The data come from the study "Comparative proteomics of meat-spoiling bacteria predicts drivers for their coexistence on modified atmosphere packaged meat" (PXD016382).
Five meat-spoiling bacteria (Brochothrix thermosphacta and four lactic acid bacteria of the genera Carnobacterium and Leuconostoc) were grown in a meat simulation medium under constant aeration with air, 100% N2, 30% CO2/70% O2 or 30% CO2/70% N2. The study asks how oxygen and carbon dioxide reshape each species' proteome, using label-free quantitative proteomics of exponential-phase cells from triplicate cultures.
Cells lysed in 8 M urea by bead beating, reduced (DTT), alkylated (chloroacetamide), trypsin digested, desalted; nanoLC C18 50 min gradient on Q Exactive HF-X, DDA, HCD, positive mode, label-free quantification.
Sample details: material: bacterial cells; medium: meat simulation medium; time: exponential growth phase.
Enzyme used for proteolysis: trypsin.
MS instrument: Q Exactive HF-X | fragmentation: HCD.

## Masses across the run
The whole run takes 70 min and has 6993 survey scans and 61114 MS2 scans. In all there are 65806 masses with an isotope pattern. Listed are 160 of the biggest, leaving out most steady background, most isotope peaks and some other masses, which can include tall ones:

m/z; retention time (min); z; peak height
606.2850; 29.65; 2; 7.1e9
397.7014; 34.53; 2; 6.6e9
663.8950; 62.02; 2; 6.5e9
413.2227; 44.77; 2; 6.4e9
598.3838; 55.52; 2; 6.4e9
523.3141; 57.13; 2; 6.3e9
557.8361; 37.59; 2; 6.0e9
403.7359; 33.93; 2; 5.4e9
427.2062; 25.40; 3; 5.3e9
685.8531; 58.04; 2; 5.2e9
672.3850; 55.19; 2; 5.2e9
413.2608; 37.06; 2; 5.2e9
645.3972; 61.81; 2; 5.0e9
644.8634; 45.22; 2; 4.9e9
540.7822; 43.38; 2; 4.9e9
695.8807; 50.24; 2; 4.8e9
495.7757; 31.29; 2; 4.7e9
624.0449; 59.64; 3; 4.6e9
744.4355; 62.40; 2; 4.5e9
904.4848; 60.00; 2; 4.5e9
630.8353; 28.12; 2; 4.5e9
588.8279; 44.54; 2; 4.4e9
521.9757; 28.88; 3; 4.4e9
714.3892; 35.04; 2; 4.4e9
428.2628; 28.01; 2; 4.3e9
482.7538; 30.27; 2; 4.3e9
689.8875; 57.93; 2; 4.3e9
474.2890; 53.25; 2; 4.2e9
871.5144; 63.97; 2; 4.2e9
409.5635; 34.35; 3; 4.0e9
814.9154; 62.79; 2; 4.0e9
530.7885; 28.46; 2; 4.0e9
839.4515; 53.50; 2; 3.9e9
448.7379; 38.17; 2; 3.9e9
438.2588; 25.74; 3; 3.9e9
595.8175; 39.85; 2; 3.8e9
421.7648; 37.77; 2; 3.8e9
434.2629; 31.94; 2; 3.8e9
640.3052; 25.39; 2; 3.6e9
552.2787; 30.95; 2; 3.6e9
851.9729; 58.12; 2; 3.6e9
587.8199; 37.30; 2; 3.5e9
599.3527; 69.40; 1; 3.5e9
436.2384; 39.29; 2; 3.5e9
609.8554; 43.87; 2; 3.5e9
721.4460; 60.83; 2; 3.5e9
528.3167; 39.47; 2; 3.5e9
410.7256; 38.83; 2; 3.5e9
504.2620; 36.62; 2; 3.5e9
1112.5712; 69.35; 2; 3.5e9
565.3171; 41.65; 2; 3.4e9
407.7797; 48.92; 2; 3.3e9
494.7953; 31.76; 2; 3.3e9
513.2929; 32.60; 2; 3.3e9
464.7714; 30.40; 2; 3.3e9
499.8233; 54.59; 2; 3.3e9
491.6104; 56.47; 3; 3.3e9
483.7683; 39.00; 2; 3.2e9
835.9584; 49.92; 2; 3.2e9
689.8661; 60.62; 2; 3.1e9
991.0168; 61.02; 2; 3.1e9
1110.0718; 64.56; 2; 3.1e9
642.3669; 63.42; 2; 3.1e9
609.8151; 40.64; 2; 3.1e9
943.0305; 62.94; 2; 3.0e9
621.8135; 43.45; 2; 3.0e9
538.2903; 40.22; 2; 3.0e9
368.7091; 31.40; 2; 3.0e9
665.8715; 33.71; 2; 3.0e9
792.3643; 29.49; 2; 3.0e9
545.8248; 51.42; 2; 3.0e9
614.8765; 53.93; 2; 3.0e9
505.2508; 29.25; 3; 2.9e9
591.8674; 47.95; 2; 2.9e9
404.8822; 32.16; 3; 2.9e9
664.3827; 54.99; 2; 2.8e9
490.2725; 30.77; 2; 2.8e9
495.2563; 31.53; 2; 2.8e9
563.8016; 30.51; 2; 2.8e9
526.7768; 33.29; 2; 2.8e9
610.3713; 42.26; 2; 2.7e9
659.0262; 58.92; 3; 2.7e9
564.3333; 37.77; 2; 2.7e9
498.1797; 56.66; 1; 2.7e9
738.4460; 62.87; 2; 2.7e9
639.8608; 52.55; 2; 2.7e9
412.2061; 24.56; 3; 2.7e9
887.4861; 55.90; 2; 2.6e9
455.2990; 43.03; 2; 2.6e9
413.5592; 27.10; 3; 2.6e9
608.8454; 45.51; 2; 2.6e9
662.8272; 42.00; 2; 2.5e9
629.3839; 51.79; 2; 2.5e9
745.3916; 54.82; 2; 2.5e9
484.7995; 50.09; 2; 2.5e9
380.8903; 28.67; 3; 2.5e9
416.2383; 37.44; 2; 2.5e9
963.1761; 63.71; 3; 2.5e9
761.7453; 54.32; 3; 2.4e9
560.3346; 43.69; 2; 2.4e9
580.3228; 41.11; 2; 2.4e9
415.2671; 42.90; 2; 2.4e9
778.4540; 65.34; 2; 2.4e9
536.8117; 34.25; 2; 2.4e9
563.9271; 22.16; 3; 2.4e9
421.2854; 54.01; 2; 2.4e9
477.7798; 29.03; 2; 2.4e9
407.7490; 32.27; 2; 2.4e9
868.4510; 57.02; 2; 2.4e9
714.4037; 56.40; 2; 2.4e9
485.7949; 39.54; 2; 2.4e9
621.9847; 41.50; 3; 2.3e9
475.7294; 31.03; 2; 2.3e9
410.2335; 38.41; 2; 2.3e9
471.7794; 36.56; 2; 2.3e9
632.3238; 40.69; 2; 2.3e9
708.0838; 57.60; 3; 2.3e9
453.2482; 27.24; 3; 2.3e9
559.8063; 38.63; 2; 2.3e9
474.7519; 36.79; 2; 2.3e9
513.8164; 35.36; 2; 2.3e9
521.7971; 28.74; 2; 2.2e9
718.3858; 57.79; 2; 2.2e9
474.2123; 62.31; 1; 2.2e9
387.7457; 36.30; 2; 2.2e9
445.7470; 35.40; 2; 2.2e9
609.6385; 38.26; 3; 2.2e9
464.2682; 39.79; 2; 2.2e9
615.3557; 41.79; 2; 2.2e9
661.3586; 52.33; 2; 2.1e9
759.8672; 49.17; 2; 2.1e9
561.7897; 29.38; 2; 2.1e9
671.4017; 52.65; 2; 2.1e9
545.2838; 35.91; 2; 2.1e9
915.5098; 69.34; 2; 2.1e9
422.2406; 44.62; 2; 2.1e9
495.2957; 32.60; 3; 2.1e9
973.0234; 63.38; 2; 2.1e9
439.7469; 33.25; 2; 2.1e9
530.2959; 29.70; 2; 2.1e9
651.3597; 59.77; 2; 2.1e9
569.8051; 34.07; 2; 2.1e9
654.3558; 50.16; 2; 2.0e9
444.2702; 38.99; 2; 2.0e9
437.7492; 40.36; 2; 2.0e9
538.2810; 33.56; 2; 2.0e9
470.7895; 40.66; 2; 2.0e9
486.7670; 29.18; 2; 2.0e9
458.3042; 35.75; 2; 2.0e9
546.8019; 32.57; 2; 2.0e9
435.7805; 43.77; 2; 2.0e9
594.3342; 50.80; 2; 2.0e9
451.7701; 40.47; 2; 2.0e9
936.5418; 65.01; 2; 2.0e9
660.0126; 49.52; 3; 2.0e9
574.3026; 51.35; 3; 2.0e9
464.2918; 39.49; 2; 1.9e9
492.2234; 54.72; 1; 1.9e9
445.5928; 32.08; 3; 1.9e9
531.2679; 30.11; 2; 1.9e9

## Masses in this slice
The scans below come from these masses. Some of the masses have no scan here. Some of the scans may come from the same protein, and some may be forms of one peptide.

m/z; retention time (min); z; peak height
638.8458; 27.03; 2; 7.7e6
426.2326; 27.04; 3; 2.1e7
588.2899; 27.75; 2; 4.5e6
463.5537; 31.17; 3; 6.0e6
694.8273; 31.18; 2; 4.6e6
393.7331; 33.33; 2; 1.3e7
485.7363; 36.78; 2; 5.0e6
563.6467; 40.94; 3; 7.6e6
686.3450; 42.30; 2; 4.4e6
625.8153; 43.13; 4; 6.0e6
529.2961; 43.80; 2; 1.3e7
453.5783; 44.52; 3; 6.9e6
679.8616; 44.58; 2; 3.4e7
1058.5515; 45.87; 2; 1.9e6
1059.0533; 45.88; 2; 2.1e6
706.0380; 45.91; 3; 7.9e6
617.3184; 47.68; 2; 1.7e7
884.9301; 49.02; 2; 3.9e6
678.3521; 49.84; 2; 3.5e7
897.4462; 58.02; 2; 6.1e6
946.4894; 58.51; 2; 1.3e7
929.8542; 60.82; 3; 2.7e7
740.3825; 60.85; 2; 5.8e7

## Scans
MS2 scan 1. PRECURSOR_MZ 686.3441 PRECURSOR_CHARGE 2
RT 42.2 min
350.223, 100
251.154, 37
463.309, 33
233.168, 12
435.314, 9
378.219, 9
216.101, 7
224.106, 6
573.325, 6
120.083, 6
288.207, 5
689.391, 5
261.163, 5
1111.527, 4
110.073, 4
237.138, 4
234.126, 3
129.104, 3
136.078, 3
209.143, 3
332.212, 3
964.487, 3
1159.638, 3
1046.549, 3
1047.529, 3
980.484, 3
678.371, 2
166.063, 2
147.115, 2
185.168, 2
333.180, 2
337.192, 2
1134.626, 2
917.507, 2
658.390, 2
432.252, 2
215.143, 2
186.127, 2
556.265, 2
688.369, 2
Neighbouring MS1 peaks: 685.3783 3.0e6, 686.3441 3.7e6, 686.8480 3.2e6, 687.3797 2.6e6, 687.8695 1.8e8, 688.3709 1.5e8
Matches:
  FIM(+15.99)GSMGTVVGEK (0.45)
  FIMGSM(+15.99)GTVVGEK (0.45)
Localization is not certain.
Source protein: Acetyl-coenzyme A carboxylase carboxyl transferase subunit beta (accD, A0AAW8REC1)
Peak labels for the leading candidate: 120.083 -> imm F | 129.104 -> y1-H2O | 147.115 -> y1 | 233.168 -> a2 | 261.163 -> b2 | 333.180 -> y3 | 432.252 -> y4 | 556.265 -> y11^2 | 689.391 -> y7 | 964.487 -> y10 | 1047.529 -> y11-CH4SO | 1111.527 -> y11

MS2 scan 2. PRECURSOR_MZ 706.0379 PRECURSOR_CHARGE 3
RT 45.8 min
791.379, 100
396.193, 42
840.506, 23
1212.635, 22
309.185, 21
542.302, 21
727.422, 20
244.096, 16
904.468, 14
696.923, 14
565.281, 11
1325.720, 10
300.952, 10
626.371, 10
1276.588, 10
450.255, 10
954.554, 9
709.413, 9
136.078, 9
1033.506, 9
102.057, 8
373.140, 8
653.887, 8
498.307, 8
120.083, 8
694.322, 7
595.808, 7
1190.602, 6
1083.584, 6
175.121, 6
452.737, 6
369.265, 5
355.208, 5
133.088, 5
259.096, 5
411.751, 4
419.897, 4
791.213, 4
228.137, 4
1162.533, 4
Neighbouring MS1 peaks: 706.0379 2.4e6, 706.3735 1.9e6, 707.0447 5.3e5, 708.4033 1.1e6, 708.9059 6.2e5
Matches:
  RVIEQTINEELPEDFQR (0.99)
Source protein: Acetyl-coenzyme A carboxylase carboxyl transferase subunit beta (accD, A0AAW8REC1)
Peak labels: 102.057 -> imm E | 120.083 -> imm F | 175.121 -> y1 | 228.137 -> internal IN | 244.096 -> internal NE | 259.096 -> internal EE | 355.208 -> b6-H2O^2 | 369.265 -> b3 | 373.140 -> internal NEE | 396.193 -> y6^2 | 411.751 -> b7-H2O^2 | 450.255 -> y3 | 452.737 -> y7^2 | 498.307 -> b4 | 542.302 -> b9^2 | 565.281 -> y4 | 626.371 -> b5 | 694.322 -> y5 | 709.413 -> b6-H2O | 727.422 -> b6 | 791.379 -> y6 | 840.506 -> b7 | 904.468 -> y7 | 954.554 -> b8 | 1033.506 -> y8 | 1083.584 -> b9 | 1162.533 -> y9 | 1212.635 -> b10 | 1276.588 -> y10 | 1325.720 -> b11

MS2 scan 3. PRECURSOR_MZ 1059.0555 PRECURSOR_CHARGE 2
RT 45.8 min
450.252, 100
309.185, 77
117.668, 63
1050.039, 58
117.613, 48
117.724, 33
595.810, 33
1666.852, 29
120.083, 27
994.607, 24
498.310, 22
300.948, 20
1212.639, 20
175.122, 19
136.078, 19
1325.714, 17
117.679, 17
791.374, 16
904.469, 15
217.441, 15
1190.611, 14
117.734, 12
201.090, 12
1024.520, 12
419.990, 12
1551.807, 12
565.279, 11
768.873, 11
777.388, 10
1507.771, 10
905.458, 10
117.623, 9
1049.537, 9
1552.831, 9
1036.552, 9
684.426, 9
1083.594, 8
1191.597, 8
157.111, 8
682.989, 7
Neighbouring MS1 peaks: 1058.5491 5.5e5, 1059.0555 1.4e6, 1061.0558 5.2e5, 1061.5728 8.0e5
Matches:
  RVIEQTINEELPEDFQR via the M+1 peak (0.90)
Source protein: Acetyl-coenzyme A carboxylase carboxyl transferase subunit beta (accD, A0AAW8REC1)
Peak labels: 120.083 -> imm F | 157.111 -> y1-H2O | 175.122 -> y1 | 450.252 -> y3 | 498.310 -> b4 | 565.279 -> y4 | 791.374 -> y6 | 904.469 -> y7 | 1049.537 -> p-H2O^2 | 1050.039 -> p-NH3^2 | 1083.594 -> b9 | 1212.639 -> b10 | 1325.714 -> b11 | 1551.807 -> b13 | 1666.852 -> b14

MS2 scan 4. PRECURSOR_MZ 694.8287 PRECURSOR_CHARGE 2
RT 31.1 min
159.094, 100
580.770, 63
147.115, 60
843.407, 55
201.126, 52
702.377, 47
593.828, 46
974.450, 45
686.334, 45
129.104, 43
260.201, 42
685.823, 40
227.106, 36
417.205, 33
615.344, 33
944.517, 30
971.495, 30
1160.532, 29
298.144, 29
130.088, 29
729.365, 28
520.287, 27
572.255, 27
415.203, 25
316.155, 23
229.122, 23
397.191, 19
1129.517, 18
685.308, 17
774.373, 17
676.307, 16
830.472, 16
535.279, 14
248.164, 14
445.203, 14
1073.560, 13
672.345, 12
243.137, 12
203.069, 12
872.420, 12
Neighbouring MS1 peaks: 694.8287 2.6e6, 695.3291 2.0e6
Matches:
  EVWMNGHDATTK (0.99)
Source protein: MBL fold metallo-hydrolase (CKN69_08105, A0A5F0MUK7)
Peak labels: 129.104 -> y1-H2O | 130.088 -> y1-NH3 | 147.115 -> y1 | 159.094 -> imm W | 201.126 -> a2 | 229.122 -> b2 | 248.164 -> y2 | 397.191 -> b3-H2O | 415.203 -> b3 | 417.205 -> internal VWM | 535.279 -> y5 | 572.255 -> y10-NH3^2 | 580.770 -> y10^2 | 672.345 -> y6 | 685.823 -> p-H2O^2 | 729.365 -> y7 | 843.407 -> y8 | 974.450 -> y9 | 1160.532 -> y10

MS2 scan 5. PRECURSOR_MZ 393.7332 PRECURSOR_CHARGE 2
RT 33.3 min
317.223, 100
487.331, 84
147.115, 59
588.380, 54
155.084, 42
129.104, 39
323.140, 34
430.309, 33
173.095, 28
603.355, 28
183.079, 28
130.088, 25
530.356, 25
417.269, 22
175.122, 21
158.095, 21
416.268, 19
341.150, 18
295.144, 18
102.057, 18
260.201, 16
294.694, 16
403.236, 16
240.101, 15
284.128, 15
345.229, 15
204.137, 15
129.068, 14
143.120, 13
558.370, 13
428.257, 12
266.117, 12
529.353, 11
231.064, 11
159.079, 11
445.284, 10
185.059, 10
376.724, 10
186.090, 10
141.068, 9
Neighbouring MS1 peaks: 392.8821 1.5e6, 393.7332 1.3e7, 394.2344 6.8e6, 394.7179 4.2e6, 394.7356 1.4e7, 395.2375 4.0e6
Matches: not identified

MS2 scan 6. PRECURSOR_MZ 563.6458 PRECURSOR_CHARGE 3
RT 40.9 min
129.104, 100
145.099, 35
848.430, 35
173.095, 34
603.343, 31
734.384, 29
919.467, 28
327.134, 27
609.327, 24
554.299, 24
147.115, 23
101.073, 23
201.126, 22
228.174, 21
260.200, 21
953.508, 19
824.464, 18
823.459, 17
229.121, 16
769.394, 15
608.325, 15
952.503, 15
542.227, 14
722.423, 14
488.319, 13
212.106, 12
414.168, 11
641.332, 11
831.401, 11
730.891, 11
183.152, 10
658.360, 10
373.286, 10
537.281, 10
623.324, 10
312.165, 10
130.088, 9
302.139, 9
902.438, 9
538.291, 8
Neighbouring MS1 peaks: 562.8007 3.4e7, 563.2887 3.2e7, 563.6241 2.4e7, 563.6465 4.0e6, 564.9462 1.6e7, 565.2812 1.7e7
Matches: unassigned

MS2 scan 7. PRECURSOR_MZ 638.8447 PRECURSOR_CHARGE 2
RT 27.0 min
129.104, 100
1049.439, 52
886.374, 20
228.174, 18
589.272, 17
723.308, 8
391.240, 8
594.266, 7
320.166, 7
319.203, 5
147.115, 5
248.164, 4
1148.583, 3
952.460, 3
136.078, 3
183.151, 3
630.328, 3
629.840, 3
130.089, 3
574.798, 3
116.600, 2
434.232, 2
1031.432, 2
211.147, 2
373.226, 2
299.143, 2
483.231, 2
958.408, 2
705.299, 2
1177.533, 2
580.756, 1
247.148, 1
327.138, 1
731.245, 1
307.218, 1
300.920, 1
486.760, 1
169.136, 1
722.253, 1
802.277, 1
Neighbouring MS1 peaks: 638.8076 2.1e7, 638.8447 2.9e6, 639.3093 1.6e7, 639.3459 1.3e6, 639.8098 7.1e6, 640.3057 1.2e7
Matches:
  KPVTNENATFR (0.60)
Source protein: MBL fold metallo-hydrolase (CKN69_08105, A0A5F0MUK7), if the peptide is right
Peak labels: 307.218 -> b3-H2O | 574.798 -> y10^2 | 629.840 -> p-H2O^2 | 630.328 -> p-NH3^2 | 952.460 -> y8 | 1148.583 -> y10

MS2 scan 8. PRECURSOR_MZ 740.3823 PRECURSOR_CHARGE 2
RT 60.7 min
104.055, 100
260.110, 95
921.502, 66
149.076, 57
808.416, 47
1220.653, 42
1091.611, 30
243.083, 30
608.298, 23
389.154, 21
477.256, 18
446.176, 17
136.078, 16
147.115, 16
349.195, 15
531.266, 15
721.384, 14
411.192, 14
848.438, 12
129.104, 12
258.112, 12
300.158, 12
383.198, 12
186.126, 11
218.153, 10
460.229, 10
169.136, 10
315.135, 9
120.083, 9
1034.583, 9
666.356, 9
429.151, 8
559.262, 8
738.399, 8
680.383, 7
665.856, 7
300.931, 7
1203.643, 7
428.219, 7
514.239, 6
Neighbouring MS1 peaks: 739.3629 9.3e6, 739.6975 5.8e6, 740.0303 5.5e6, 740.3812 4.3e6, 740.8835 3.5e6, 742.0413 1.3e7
Matches:
  MQEGILSLMQMAK (0.99)
Source protein: Acetyl-coenzyme A carboxylase carboxyl transferase subunit beta (accD, A0AAW8REC1)
Peak labels: 104.055 -> imm M | 129.104 -> y1-H2O | 147.115 -> y1 | 218.153 -> y2 | 243.083 -> b2-NH3 | 258.112 -> internal QE | 260.110 -> b2 | 300.158 -> internal EGI | 315.135 -> internal QEG | 349.195 -> y3 | 389.154 -> b3 | 428.219 -> internal QEGI | 429.151 -> b4-NH3 | 446.176 -> b4 | 460.229 -> y4-NH3 | 477.256 -> y4 | 531.266 -> a5 | 559.262 -> b5 | 608.298 -> y5 | 665.856 -> y12-H2O^2 | 666.356 -> y12-H2O^2 iso1 | 721.384 -> y6 | 808.416 -> y7 | 921.502 -> y8 | 1034.583 -> y9 | 1091.611 -> y10 | 1220.653 -> y11

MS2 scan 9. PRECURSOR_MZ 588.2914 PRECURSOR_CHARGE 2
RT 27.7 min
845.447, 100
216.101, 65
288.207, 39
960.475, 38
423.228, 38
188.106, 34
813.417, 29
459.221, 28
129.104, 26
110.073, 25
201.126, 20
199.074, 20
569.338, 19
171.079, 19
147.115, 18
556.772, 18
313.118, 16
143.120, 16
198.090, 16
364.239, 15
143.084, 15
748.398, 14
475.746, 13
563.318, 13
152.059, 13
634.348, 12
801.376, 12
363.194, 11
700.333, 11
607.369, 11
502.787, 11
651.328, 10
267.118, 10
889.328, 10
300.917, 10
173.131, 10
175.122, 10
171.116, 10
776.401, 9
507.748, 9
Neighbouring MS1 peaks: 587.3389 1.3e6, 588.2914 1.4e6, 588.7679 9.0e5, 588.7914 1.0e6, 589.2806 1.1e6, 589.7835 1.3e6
Matches:
  NTDPNASLTDK (0.99)
Source protein: MBL fold metallo-hydrolase (CKN69_08105, A0A5F0MUK7)
Peak labels: 129.104 -> y1-H2O | 147.115 -> y1 | 173.131 -> internal SL-CO | 188.106 -> a2 | 198.090 -> b2-H2O | 199.074 -> b2-NH3 | 201.126 -> internal SL | 216.101 -> b2 | 313.118 -> b3-H2O | 363.194 -> y3 | 423.228 -> y8^2 | 563.318 -> y5 | 634.348 -> y6 | 748.398 -> y7 | 845.447 -> y8 | 960.475 -> y9

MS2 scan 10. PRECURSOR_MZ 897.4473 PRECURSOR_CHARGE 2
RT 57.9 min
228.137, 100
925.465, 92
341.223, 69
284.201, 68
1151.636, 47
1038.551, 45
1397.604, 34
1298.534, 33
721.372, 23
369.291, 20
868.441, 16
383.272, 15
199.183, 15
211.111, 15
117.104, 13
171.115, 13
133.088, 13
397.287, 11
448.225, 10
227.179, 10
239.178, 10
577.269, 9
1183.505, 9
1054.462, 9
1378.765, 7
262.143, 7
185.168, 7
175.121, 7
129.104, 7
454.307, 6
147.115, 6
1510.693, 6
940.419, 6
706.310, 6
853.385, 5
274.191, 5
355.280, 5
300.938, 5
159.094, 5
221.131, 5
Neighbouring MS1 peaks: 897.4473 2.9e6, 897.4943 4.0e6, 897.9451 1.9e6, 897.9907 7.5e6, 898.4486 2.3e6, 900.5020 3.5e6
Matches:
  IGLIVDENSFEEWDK (0.99)
Source protein: Acetyl-coenzyme A carboxylase carboxyl transferase subunit beta (accD, A0AAW8REC1)
Peak labels: 129.104 -> y1-H2O | 147.115 -> y1 | 159.094 -> imm W | 171.115 -> b2 | 262.143 -> y2 | 284.201 -> b3 | 369.291 -> a4 | 383.272 -> internal GLIV | 397.287 -> b4 | 448.225 -> y3 | 577.269 -> y4 | 706.310 -> y5 | 853.385 -> y6 | 940.419 -> y7 | 1054.462 -> y8 | 1183.505 -> y9 | 1298.534 -> y10 | 1397.604 -> y11 | 1510.693 -> y12

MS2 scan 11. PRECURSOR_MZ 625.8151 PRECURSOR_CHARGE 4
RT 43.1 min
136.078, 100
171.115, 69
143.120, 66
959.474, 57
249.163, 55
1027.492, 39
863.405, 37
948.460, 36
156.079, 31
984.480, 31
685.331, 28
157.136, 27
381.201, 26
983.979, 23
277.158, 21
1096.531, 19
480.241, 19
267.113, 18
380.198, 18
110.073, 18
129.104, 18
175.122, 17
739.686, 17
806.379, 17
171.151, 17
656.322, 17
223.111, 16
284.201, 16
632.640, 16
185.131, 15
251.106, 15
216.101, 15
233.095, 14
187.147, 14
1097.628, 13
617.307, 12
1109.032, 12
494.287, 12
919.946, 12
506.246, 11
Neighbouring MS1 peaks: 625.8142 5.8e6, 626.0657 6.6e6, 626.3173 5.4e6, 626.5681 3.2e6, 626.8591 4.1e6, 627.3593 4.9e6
Matches:
  VAIYSAGLNNTYHHPNIEAMER (0.99)
Source protein: MBL fold metallo-hydrolase (CKN69_08105, A0A5F0MUK7)
Peak labels: 110.073 -> imm H | 136.078 -> imm Y | 143.120 -> a2 | 157.136 -> internal AI-CO | 171.115 -> b2 | 175.122 -> y1 | 185.131 -> internal AI | 216.101 -> internal NT | 223.111 -> internal YS-CO | 233.095 -> internal YS-H2O | 249.163 -> internal IY-CO | 251.106 -> internal YS | 277.158 -> internal IY | 284.201 -> b3 | 480.241 -> y8^2 | 506.246 -> y4 | 617.307 -> y10^2 | 632.640 -> y16^3 | 656.322 -> y17^3 | 685.331 -> y18^3 | 739.686 -> y19^3 | 806.379 -> y13^2 | 863.405 -> y14^2 | 919.946 -> y15^2 | 948.460 -> y16^2 | 959.474 -> y8 | 983.979 -> y17^2 | 984.480 -> y17^2 iso1 | 1027.492 -> y18^2 | 1096.531 -> y9 | 1109.032 -> y19^2

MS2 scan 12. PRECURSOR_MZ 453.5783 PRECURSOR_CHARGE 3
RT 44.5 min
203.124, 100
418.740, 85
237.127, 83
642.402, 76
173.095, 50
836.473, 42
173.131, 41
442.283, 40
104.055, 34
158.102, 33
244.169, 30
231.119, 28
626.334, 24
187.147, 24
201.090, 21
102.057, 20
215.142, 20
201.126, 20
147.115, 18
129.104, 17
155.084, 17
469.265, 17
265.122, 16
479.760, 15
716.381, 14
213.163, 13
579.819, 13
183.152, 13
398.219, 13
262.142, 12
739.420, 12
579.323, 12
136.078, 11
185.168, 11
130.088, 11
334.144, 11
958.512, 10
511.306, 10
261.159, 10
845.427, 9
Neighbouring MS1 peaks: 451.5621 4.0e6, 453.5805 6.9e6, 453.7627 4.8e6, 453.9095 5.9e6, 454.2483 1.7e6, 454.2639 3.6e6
Matches:
  AESLLEHGFIDK (0.99)
Source protein: Acetyl-coenzyme A carboxylase carboxyl transferase subunit beta (accD, A0AAW8REC1)
Peak labels: 102.057 -> imm E | 129.104 -> y1-H2O | 130.088 -> y1-NH3 | 147.115 -> y1 | 173.095 -> a2 | 201.090 -> b2 | 262.142 -> y2 | 479.760 -> y8^2 | 579.323 -> y5 | 579.819 -> y10^2 | 716.381 -> y6 | 845.427 -> y7 | 958.512 -> y8

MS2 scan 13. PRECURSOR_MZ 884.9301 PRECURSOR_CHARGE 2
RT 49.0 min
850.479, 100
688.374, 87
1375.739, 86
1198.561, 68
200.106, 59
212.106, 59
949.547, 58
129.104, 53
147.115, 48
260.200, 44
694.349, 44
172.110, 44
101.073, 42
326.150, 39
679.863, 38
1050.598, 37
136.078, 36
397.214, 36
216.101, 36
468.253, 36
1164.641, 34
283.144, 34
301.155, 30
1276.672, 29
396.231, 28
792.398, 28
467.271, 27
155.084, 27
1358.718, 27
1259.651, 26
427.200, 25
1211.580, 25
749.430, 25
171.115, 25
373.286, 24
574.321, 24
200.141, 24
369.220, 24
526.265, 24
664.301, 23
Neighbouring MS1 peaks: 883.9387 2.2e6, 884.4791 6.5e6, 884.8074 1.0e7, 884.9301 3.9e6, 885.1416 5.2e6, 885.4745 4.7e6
Matches:
  GLANTNPMEFPAYSEK (0.90)
Source protein: Acetyl-coenzyme A carboxylase carboxyl transferase subunit beta (accD, A0AAW8REC1)
Peak labels: 136.078 -> imm Y | 147.115 -> y1 | 171.115 -> b2 | 694.349 -> y6 | 1198.561 -> y10

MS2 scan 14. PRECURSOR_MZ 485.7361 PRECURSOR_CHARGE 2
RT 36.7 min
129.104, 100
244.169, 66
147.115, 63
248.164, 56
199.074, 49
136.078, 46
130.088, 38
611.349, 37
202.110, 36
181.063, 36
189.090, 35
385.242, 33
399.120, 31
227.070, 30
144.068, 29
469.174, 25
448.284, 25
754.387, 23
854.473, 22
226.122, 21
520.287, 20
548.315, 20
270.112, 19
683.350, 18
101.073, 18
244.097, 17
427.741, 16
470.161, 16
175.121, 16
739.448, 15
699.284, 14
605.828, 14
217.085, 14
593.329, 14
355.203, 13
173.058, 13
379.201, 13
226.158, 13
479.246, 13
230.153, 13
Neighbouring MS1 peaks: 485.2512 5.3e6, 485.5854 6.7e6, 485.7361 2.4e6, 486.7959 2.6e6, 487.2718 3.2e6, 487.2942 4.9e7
Matches:
  DTAYFEPK (0.99)
Source protein: MBL fold metallo-hydrolase (CKN69_08105, A0A5F0MUK7)
Peak labels: 129.104 -> y1-H2O | 130.088 -> y1-NH3 | 136.078 -> imm Y | 147.115 -> y1 | 189.090 -> a2 | 199.074 -> b2-H2O | 217.085 -> b2 | 226.158 -> y2-H2O | 244.169 -> y2 | 270.112 -> b3-H2O | 355.203 -> y3-H2O | 520.287 -> y4 | 683.350 -> y5 | 754.387 -> y6

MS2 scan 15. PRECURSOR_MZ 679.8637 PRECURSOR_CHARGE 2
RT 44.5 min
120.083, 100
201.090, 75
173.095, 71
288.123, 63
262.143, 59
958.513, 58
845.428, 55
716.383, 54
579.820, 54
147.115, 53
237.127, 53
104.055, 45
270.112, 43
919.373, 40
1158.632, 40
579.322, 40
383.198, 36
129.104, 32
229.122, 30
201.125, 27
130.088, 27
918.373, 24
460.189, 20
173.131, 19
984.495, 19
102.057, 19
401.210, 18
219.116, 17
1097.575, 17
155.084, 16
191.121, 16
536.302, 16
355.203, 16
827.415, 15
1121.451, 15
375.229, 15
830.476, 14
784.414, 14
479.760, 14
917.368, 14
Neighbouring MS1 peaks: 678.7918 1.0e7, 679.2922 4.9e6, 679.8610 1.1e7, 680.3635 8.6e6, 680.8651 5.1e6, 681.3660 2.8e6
Same neutral mass as scan 12, at another charge and at about the same time. The peaks in common include scan 12's y1, y2, y5, y6, y7, y8, y8^2 and y10^2.
Matches:
  AESLLEHGFIDK (0.99)
Source protein: Acetyl-coenzyme A carboxylase carboxyl transferase subunit beta (accD, A0AAW8REC1)
Peak labels: 102.057 -> imm E | 120.083 -> imm F | 129.104 -> y1-H2O | 130.088 -> y1-NH3 | 147.115 -> y1 | 173.095 -> a2 | 173.131 -> internal SL-CO | 201.090 -> b2 | 201.125 -> internal SL | 229.122 -> internal ID | 262.143 -> y2 | 270.112 -> b3-H2O | 288.123 -> b3 | 375.229 -> y3 | 383.198 -> b4-H2O | 401.210 -> b4 | 479.760 -> y8^2 | 536.302 -> y9^2 | 579.322 -> y5 | 579.820 -> y10^2 | 716.383 -> y6 | 827.415 -> y7-H2O | 845.428 -> y7 | 958.513 -> y8 | 984.495 -> b9 | 1097.575 -> b10 | 1158.632 -> y10

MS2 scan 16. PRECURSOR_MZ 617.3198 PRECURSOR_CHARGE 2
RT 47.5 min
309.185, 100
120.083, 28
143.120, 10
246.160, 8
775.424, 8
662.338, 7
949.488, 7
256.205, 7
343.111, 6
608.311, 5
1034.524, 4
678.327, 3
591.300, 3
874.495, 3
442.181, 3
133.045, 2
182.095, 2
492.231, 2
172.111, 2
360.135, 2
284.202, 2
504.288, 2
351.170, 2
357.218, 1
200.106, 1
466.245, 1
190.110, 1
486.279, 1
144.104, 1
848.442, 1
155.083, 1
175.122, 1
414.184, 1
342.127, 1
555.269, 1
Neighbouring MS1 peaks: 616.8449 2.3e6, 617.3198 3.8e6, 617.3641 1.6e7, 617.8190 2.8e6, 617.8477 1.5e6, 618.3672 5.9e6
Matches:
  QAC(+57.02)VLAVMDAR (0.99)
Source protein: Acetyl-coenzyme A carboxylase carboxyl transferase subunit beta (accD, A0AAW8REC1)
Peak labels: 133.045 -> imm C(cam) | 172.111 -> a2 | 175.122 -> y1 | 182.095 -> b2-H2O | 200.106 -> b2 | 246.160 -> y2 | 284.202 -> internal VLA | 342.127 -> b3-H2O | 343.111 -> b3-NH3 | 360.135 -> b3 | 442.181 -> b4-NH3 | 492.231 -> y4 | 555.269 -> b5-NH3 | 591.300 -> y5 | 608.311 -> p-H2O^2 | 662.338 -> y6 | 775.424 -> y7 | 874.495 -> y8 | 1034.524 -> y9

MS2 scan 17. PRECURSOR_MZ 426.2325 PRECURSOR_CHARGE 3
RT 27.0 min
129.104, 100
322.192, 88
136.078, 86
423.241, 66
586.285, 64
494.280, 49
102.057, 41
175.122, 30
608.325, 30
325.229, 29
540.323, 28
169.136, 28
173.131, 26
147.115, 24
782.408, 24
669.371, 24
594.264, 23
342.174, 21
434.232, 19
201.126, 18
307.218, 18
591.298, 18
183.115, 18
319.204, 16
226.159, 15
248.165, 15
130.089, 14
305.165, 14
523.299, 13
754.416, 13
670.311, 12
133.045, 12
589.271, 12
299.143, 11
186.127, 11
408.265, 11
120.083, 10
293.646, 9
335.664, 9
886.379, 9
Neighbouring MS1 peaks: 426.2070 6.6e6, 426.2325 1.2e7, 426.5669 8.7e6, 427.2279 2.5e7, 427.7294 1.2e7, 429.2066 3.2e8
Matches:
  KPVTNENATFR (0.99)
Source protein: MBL fold metallo-hydrolase (CKN69_08105, A0A5F0MUK7)
Peak labels: 102.057 -> imm E | 120.083 -> imm F | 175.122 -> y1 | 226.159 -> b2 | 305.165 -> y2-NH3 | 307.218 -> b3-H2O | 322.192 -> y2 | 325.229 -> b3 | 408.265 -> b4-H2O | 423.241 -> y3 | 494.280 -> y4 | 523.299 -> b5-NH3 | 540.323 -> b5 | 591.298 -> y5-NH3 | 608.325 -> y5 | 669.371 -> b6
Apparently also in the isolation window: VKYYEC(+57.02)DATK/3 at m/z 426.21, with 147.115 -> y1 | 248.165 -> y2 | 319.204 -> y3 | 434.232 -> y4 | 594.264 -> y5 | 886.379 -> y7

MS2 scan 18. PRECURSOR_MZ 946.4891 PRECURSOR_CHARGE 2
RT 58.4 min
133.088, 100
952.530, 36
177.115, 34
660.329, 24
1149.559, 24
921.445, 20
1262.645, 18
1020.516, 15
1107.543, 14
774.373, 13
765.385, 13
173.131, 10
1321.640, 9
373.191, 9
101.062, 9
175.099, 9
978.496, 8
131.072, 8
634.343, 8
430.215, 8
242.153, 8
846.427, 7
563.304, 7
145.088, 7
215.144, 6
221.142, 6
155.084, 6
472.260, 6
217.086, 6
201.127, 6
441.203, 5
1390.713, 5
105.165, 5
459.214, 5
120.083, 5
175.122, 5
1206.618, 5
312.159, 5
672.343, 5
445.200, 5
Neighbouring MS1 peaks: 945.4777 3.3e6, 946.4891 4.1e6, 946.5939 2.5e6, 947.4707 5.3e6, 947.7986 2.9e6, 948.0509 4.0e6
Matches:
  TVGPFQLEVFNPTDEAK (0.99)
Source protein: MBL fold metallo-hydrolase (CKN69_08105, A0A5F0MUK7)
Peak labels: 120.083 -> imm F | 173.131 -> a2 | 201.127 -> b2 | 373.191 -> internal PFQ | 430.215 -> internal GPFQ | 445.200 -> y4-NH3 | 660.329 -> y6 | 774.373 -> y7 | 846.427 -> y15^2 | 921.445 -> y8 | 1020.516 -> y9 | 1149.559 -> y10 | 1262.645 -> y11 | 1390.713 -> y12
Apparently also in the isolation window: EISELDVENVMAAAM(+15.99)VR/2 at m/z 946.97, with 175.122 -> y1 | 459.214 -> b4 | 563.304 -> y5 | 634.343 -> y6 | 765.385 -> y7 | 978.496 -> y9 | 1107.543 -> y10 | 1206.618 -> y11 | 1321.640 -> y12

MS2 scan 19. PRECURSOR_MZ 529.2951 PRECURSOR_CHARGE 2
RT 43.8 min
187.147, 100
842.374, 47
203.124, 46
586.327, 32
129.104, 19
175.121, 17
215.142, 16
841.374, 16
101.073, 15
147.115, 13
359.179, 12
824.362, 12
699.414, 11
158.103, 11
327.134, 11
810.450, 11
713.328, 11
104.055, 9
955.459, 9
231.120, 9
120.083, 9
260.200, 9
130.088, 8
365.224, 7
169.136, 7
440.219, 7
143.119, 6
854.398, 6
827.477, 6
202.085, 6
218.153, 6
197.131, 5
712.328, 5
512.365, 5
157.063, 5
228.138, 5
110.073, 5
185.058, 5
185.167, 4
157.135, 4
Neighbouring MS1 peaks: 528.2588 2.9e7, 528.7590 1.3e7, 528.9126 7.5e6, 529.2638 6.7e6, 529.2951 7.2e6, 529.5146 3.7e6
Matches:
  MVQLPNDLK (0.99)
Source protein: MBL fold metallo-hydrolase (CKN69_08105, A0A5F0MUK7)
Peak labels: 101.073 -> imm Q | 104.055 -> imm M | 129.104 -> y1-H2O | 130.088 -> y1-NH3 | 147.115 -> y1 | 203.124 -> a2 | 231.120 -> b2 | 260.200 -> y2 | 327.134 -> internal PND | 359.179 -> b3 | 440.219 -> internal LPND | 586.327 -> y5 | 699.414 -> y6 | 810.450 -> y7-NH3 | 827.477 -> y7

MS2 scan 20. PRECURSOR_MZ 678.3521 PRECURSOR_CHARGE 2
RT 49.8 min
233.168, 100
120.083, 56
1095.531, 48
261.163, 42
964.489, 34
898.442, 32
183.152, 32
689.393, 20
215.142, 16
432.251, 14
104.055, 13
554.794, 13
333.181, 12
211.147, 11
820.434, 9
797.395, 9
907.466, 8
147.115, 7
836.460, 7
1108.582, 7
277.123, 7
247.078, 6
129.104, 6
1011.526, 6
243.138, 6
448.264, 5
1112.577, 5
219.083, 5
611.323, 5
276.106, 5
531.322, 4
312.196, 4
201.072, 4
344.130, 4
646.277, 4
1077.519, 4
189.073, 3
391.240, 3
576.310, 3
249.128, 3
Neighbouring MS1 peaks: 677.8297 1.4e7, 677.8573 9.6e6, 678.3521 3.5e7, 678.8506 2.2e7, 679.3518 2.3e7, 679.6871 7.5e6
Matches:
  FIMGSMGTVVGEK (0.90)
Source protein: Acetyl-coenzyme A carboxylase carboxyl transferase subunit beta (accD, A0AAW8REC1)
Peak labels: 104.055 -> imm M | 120.083 -> imm F | 129.104 -> y1-H2O | 147.115 -> y1 | 189.073 -> internal MG | 201.072 -> internal SM-H2O | 219.083 -> internal SM | 233.168 -> a2 | 261.163 -> b2 | 276.106 -> internal MGS | 333.181 -> y3 | 432.251 -> y4 | 531.322 -> y5 | 689.393 -> y7 | 820.434 -> y8 | 907.466 -> y9 | 964.489 -> y10 | 1077.519 -> y11-H2O | 1095.531 -> y11
Apparently also in the isolation window: MDPITGEYGPFK/2 at m/z 677.83, with 247.078 -> b2 | 344.130 -> b3 | 391.240 -> y3 | 448.264 -> y4 | 611.323 -> y5 | 797.395 -> y7 | 898.442 -> y8 | 1011.526 -> y9 | 1108.582 -> y10

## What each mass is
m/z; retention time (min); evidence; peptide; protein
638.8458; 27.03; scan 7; KPVTNENATFR (uncertain); MBL fold metallo-hydrolase (A0A5F0MUK7), if the peptide is right
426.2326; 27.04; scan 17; KPVTNENATFR; MBL fold metallo-hydrolase (A0A5F0MUK7)
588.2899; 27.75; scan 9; NTDPNASLTDK; MBL fold metallo-hydrolase (A0A5F0MUK7)
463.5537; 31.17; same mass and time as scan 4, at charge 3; EVWMNGHDATTK; MBL fold metallo-hydrolase (A0A5F0MUK7)
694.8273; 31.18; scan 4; EVWMNGHDATTK; MBL fold metallo-hydrolase (A0A5F0MUK7)
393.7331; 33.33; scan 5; not assigned; -
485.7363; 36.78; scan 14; DTAYFEPK; MBL fold metallo-hydrolase (A0A5F0MUK7)
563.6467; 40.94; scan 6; not assigned; -
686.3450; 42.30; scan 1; FIM(+15.99)GSMGTVVGEK (site uncertain); accD
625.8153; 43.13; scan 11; VAIYSAGLNNTYHHPNIEAMER; MBL fold metallo-hydrolase (A0A5F0MUK7)
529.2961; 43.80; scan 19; MVQLPNDLK; MBL fold metallo-hydrolase (A0A5F0MUK7)
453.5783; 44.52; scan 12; AESLLEHGFIDK; accD
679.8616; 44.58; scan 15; AESLLEHGFIDK; accD
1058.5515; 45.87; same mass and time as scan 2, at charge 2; RVIEQTINEELPEDFQR; accD
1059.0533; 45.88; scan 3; RVIEQTINEELPEDFQR via the M+1 peak; accD
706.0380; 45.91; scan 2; RVIEQTINEELPEDFQR; accD
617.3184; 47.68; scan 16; QAC(+57.02)VLAVMDAR; accD
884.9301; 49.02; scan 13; GLANTNPMEFPAYSEK; accD
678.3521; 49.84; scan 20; FIMGSMGTVVGEK; accD
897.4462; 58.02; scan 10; IGLIVDENSFEEWDK; accD
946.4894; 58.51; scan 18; TVGPFQLEVFNPTDEAK; MBL fold metallo-hydrolase (A0A5F0MUK7)
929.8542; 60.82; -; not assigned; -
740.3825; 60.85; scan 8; MQEGILSLMQMAK; accD

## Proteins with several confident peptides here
- Scans 1, 2, 3, 8, 10, 12, 13, 15, 16 and 20: 7 peptides of Acetyl-coenzyme A carboxylase carboxyl transferase subunit beta (accD, A0AAW8REC1). These scans cover residues 68-98, 122-145, 171-183 and 235-263 of its 292 residues.
- Scans 4, 9, 11, 14, 17, 18 and 19: 7 peptides of MBL fold metallo-hydrolase (CKN69_08105, A0A5F0MUK7). These scans cover residues 14-33, 50-60, 135-146, 159-166, 172-188 and 256-277 of its 311 residues. Scan 7 may belong here too.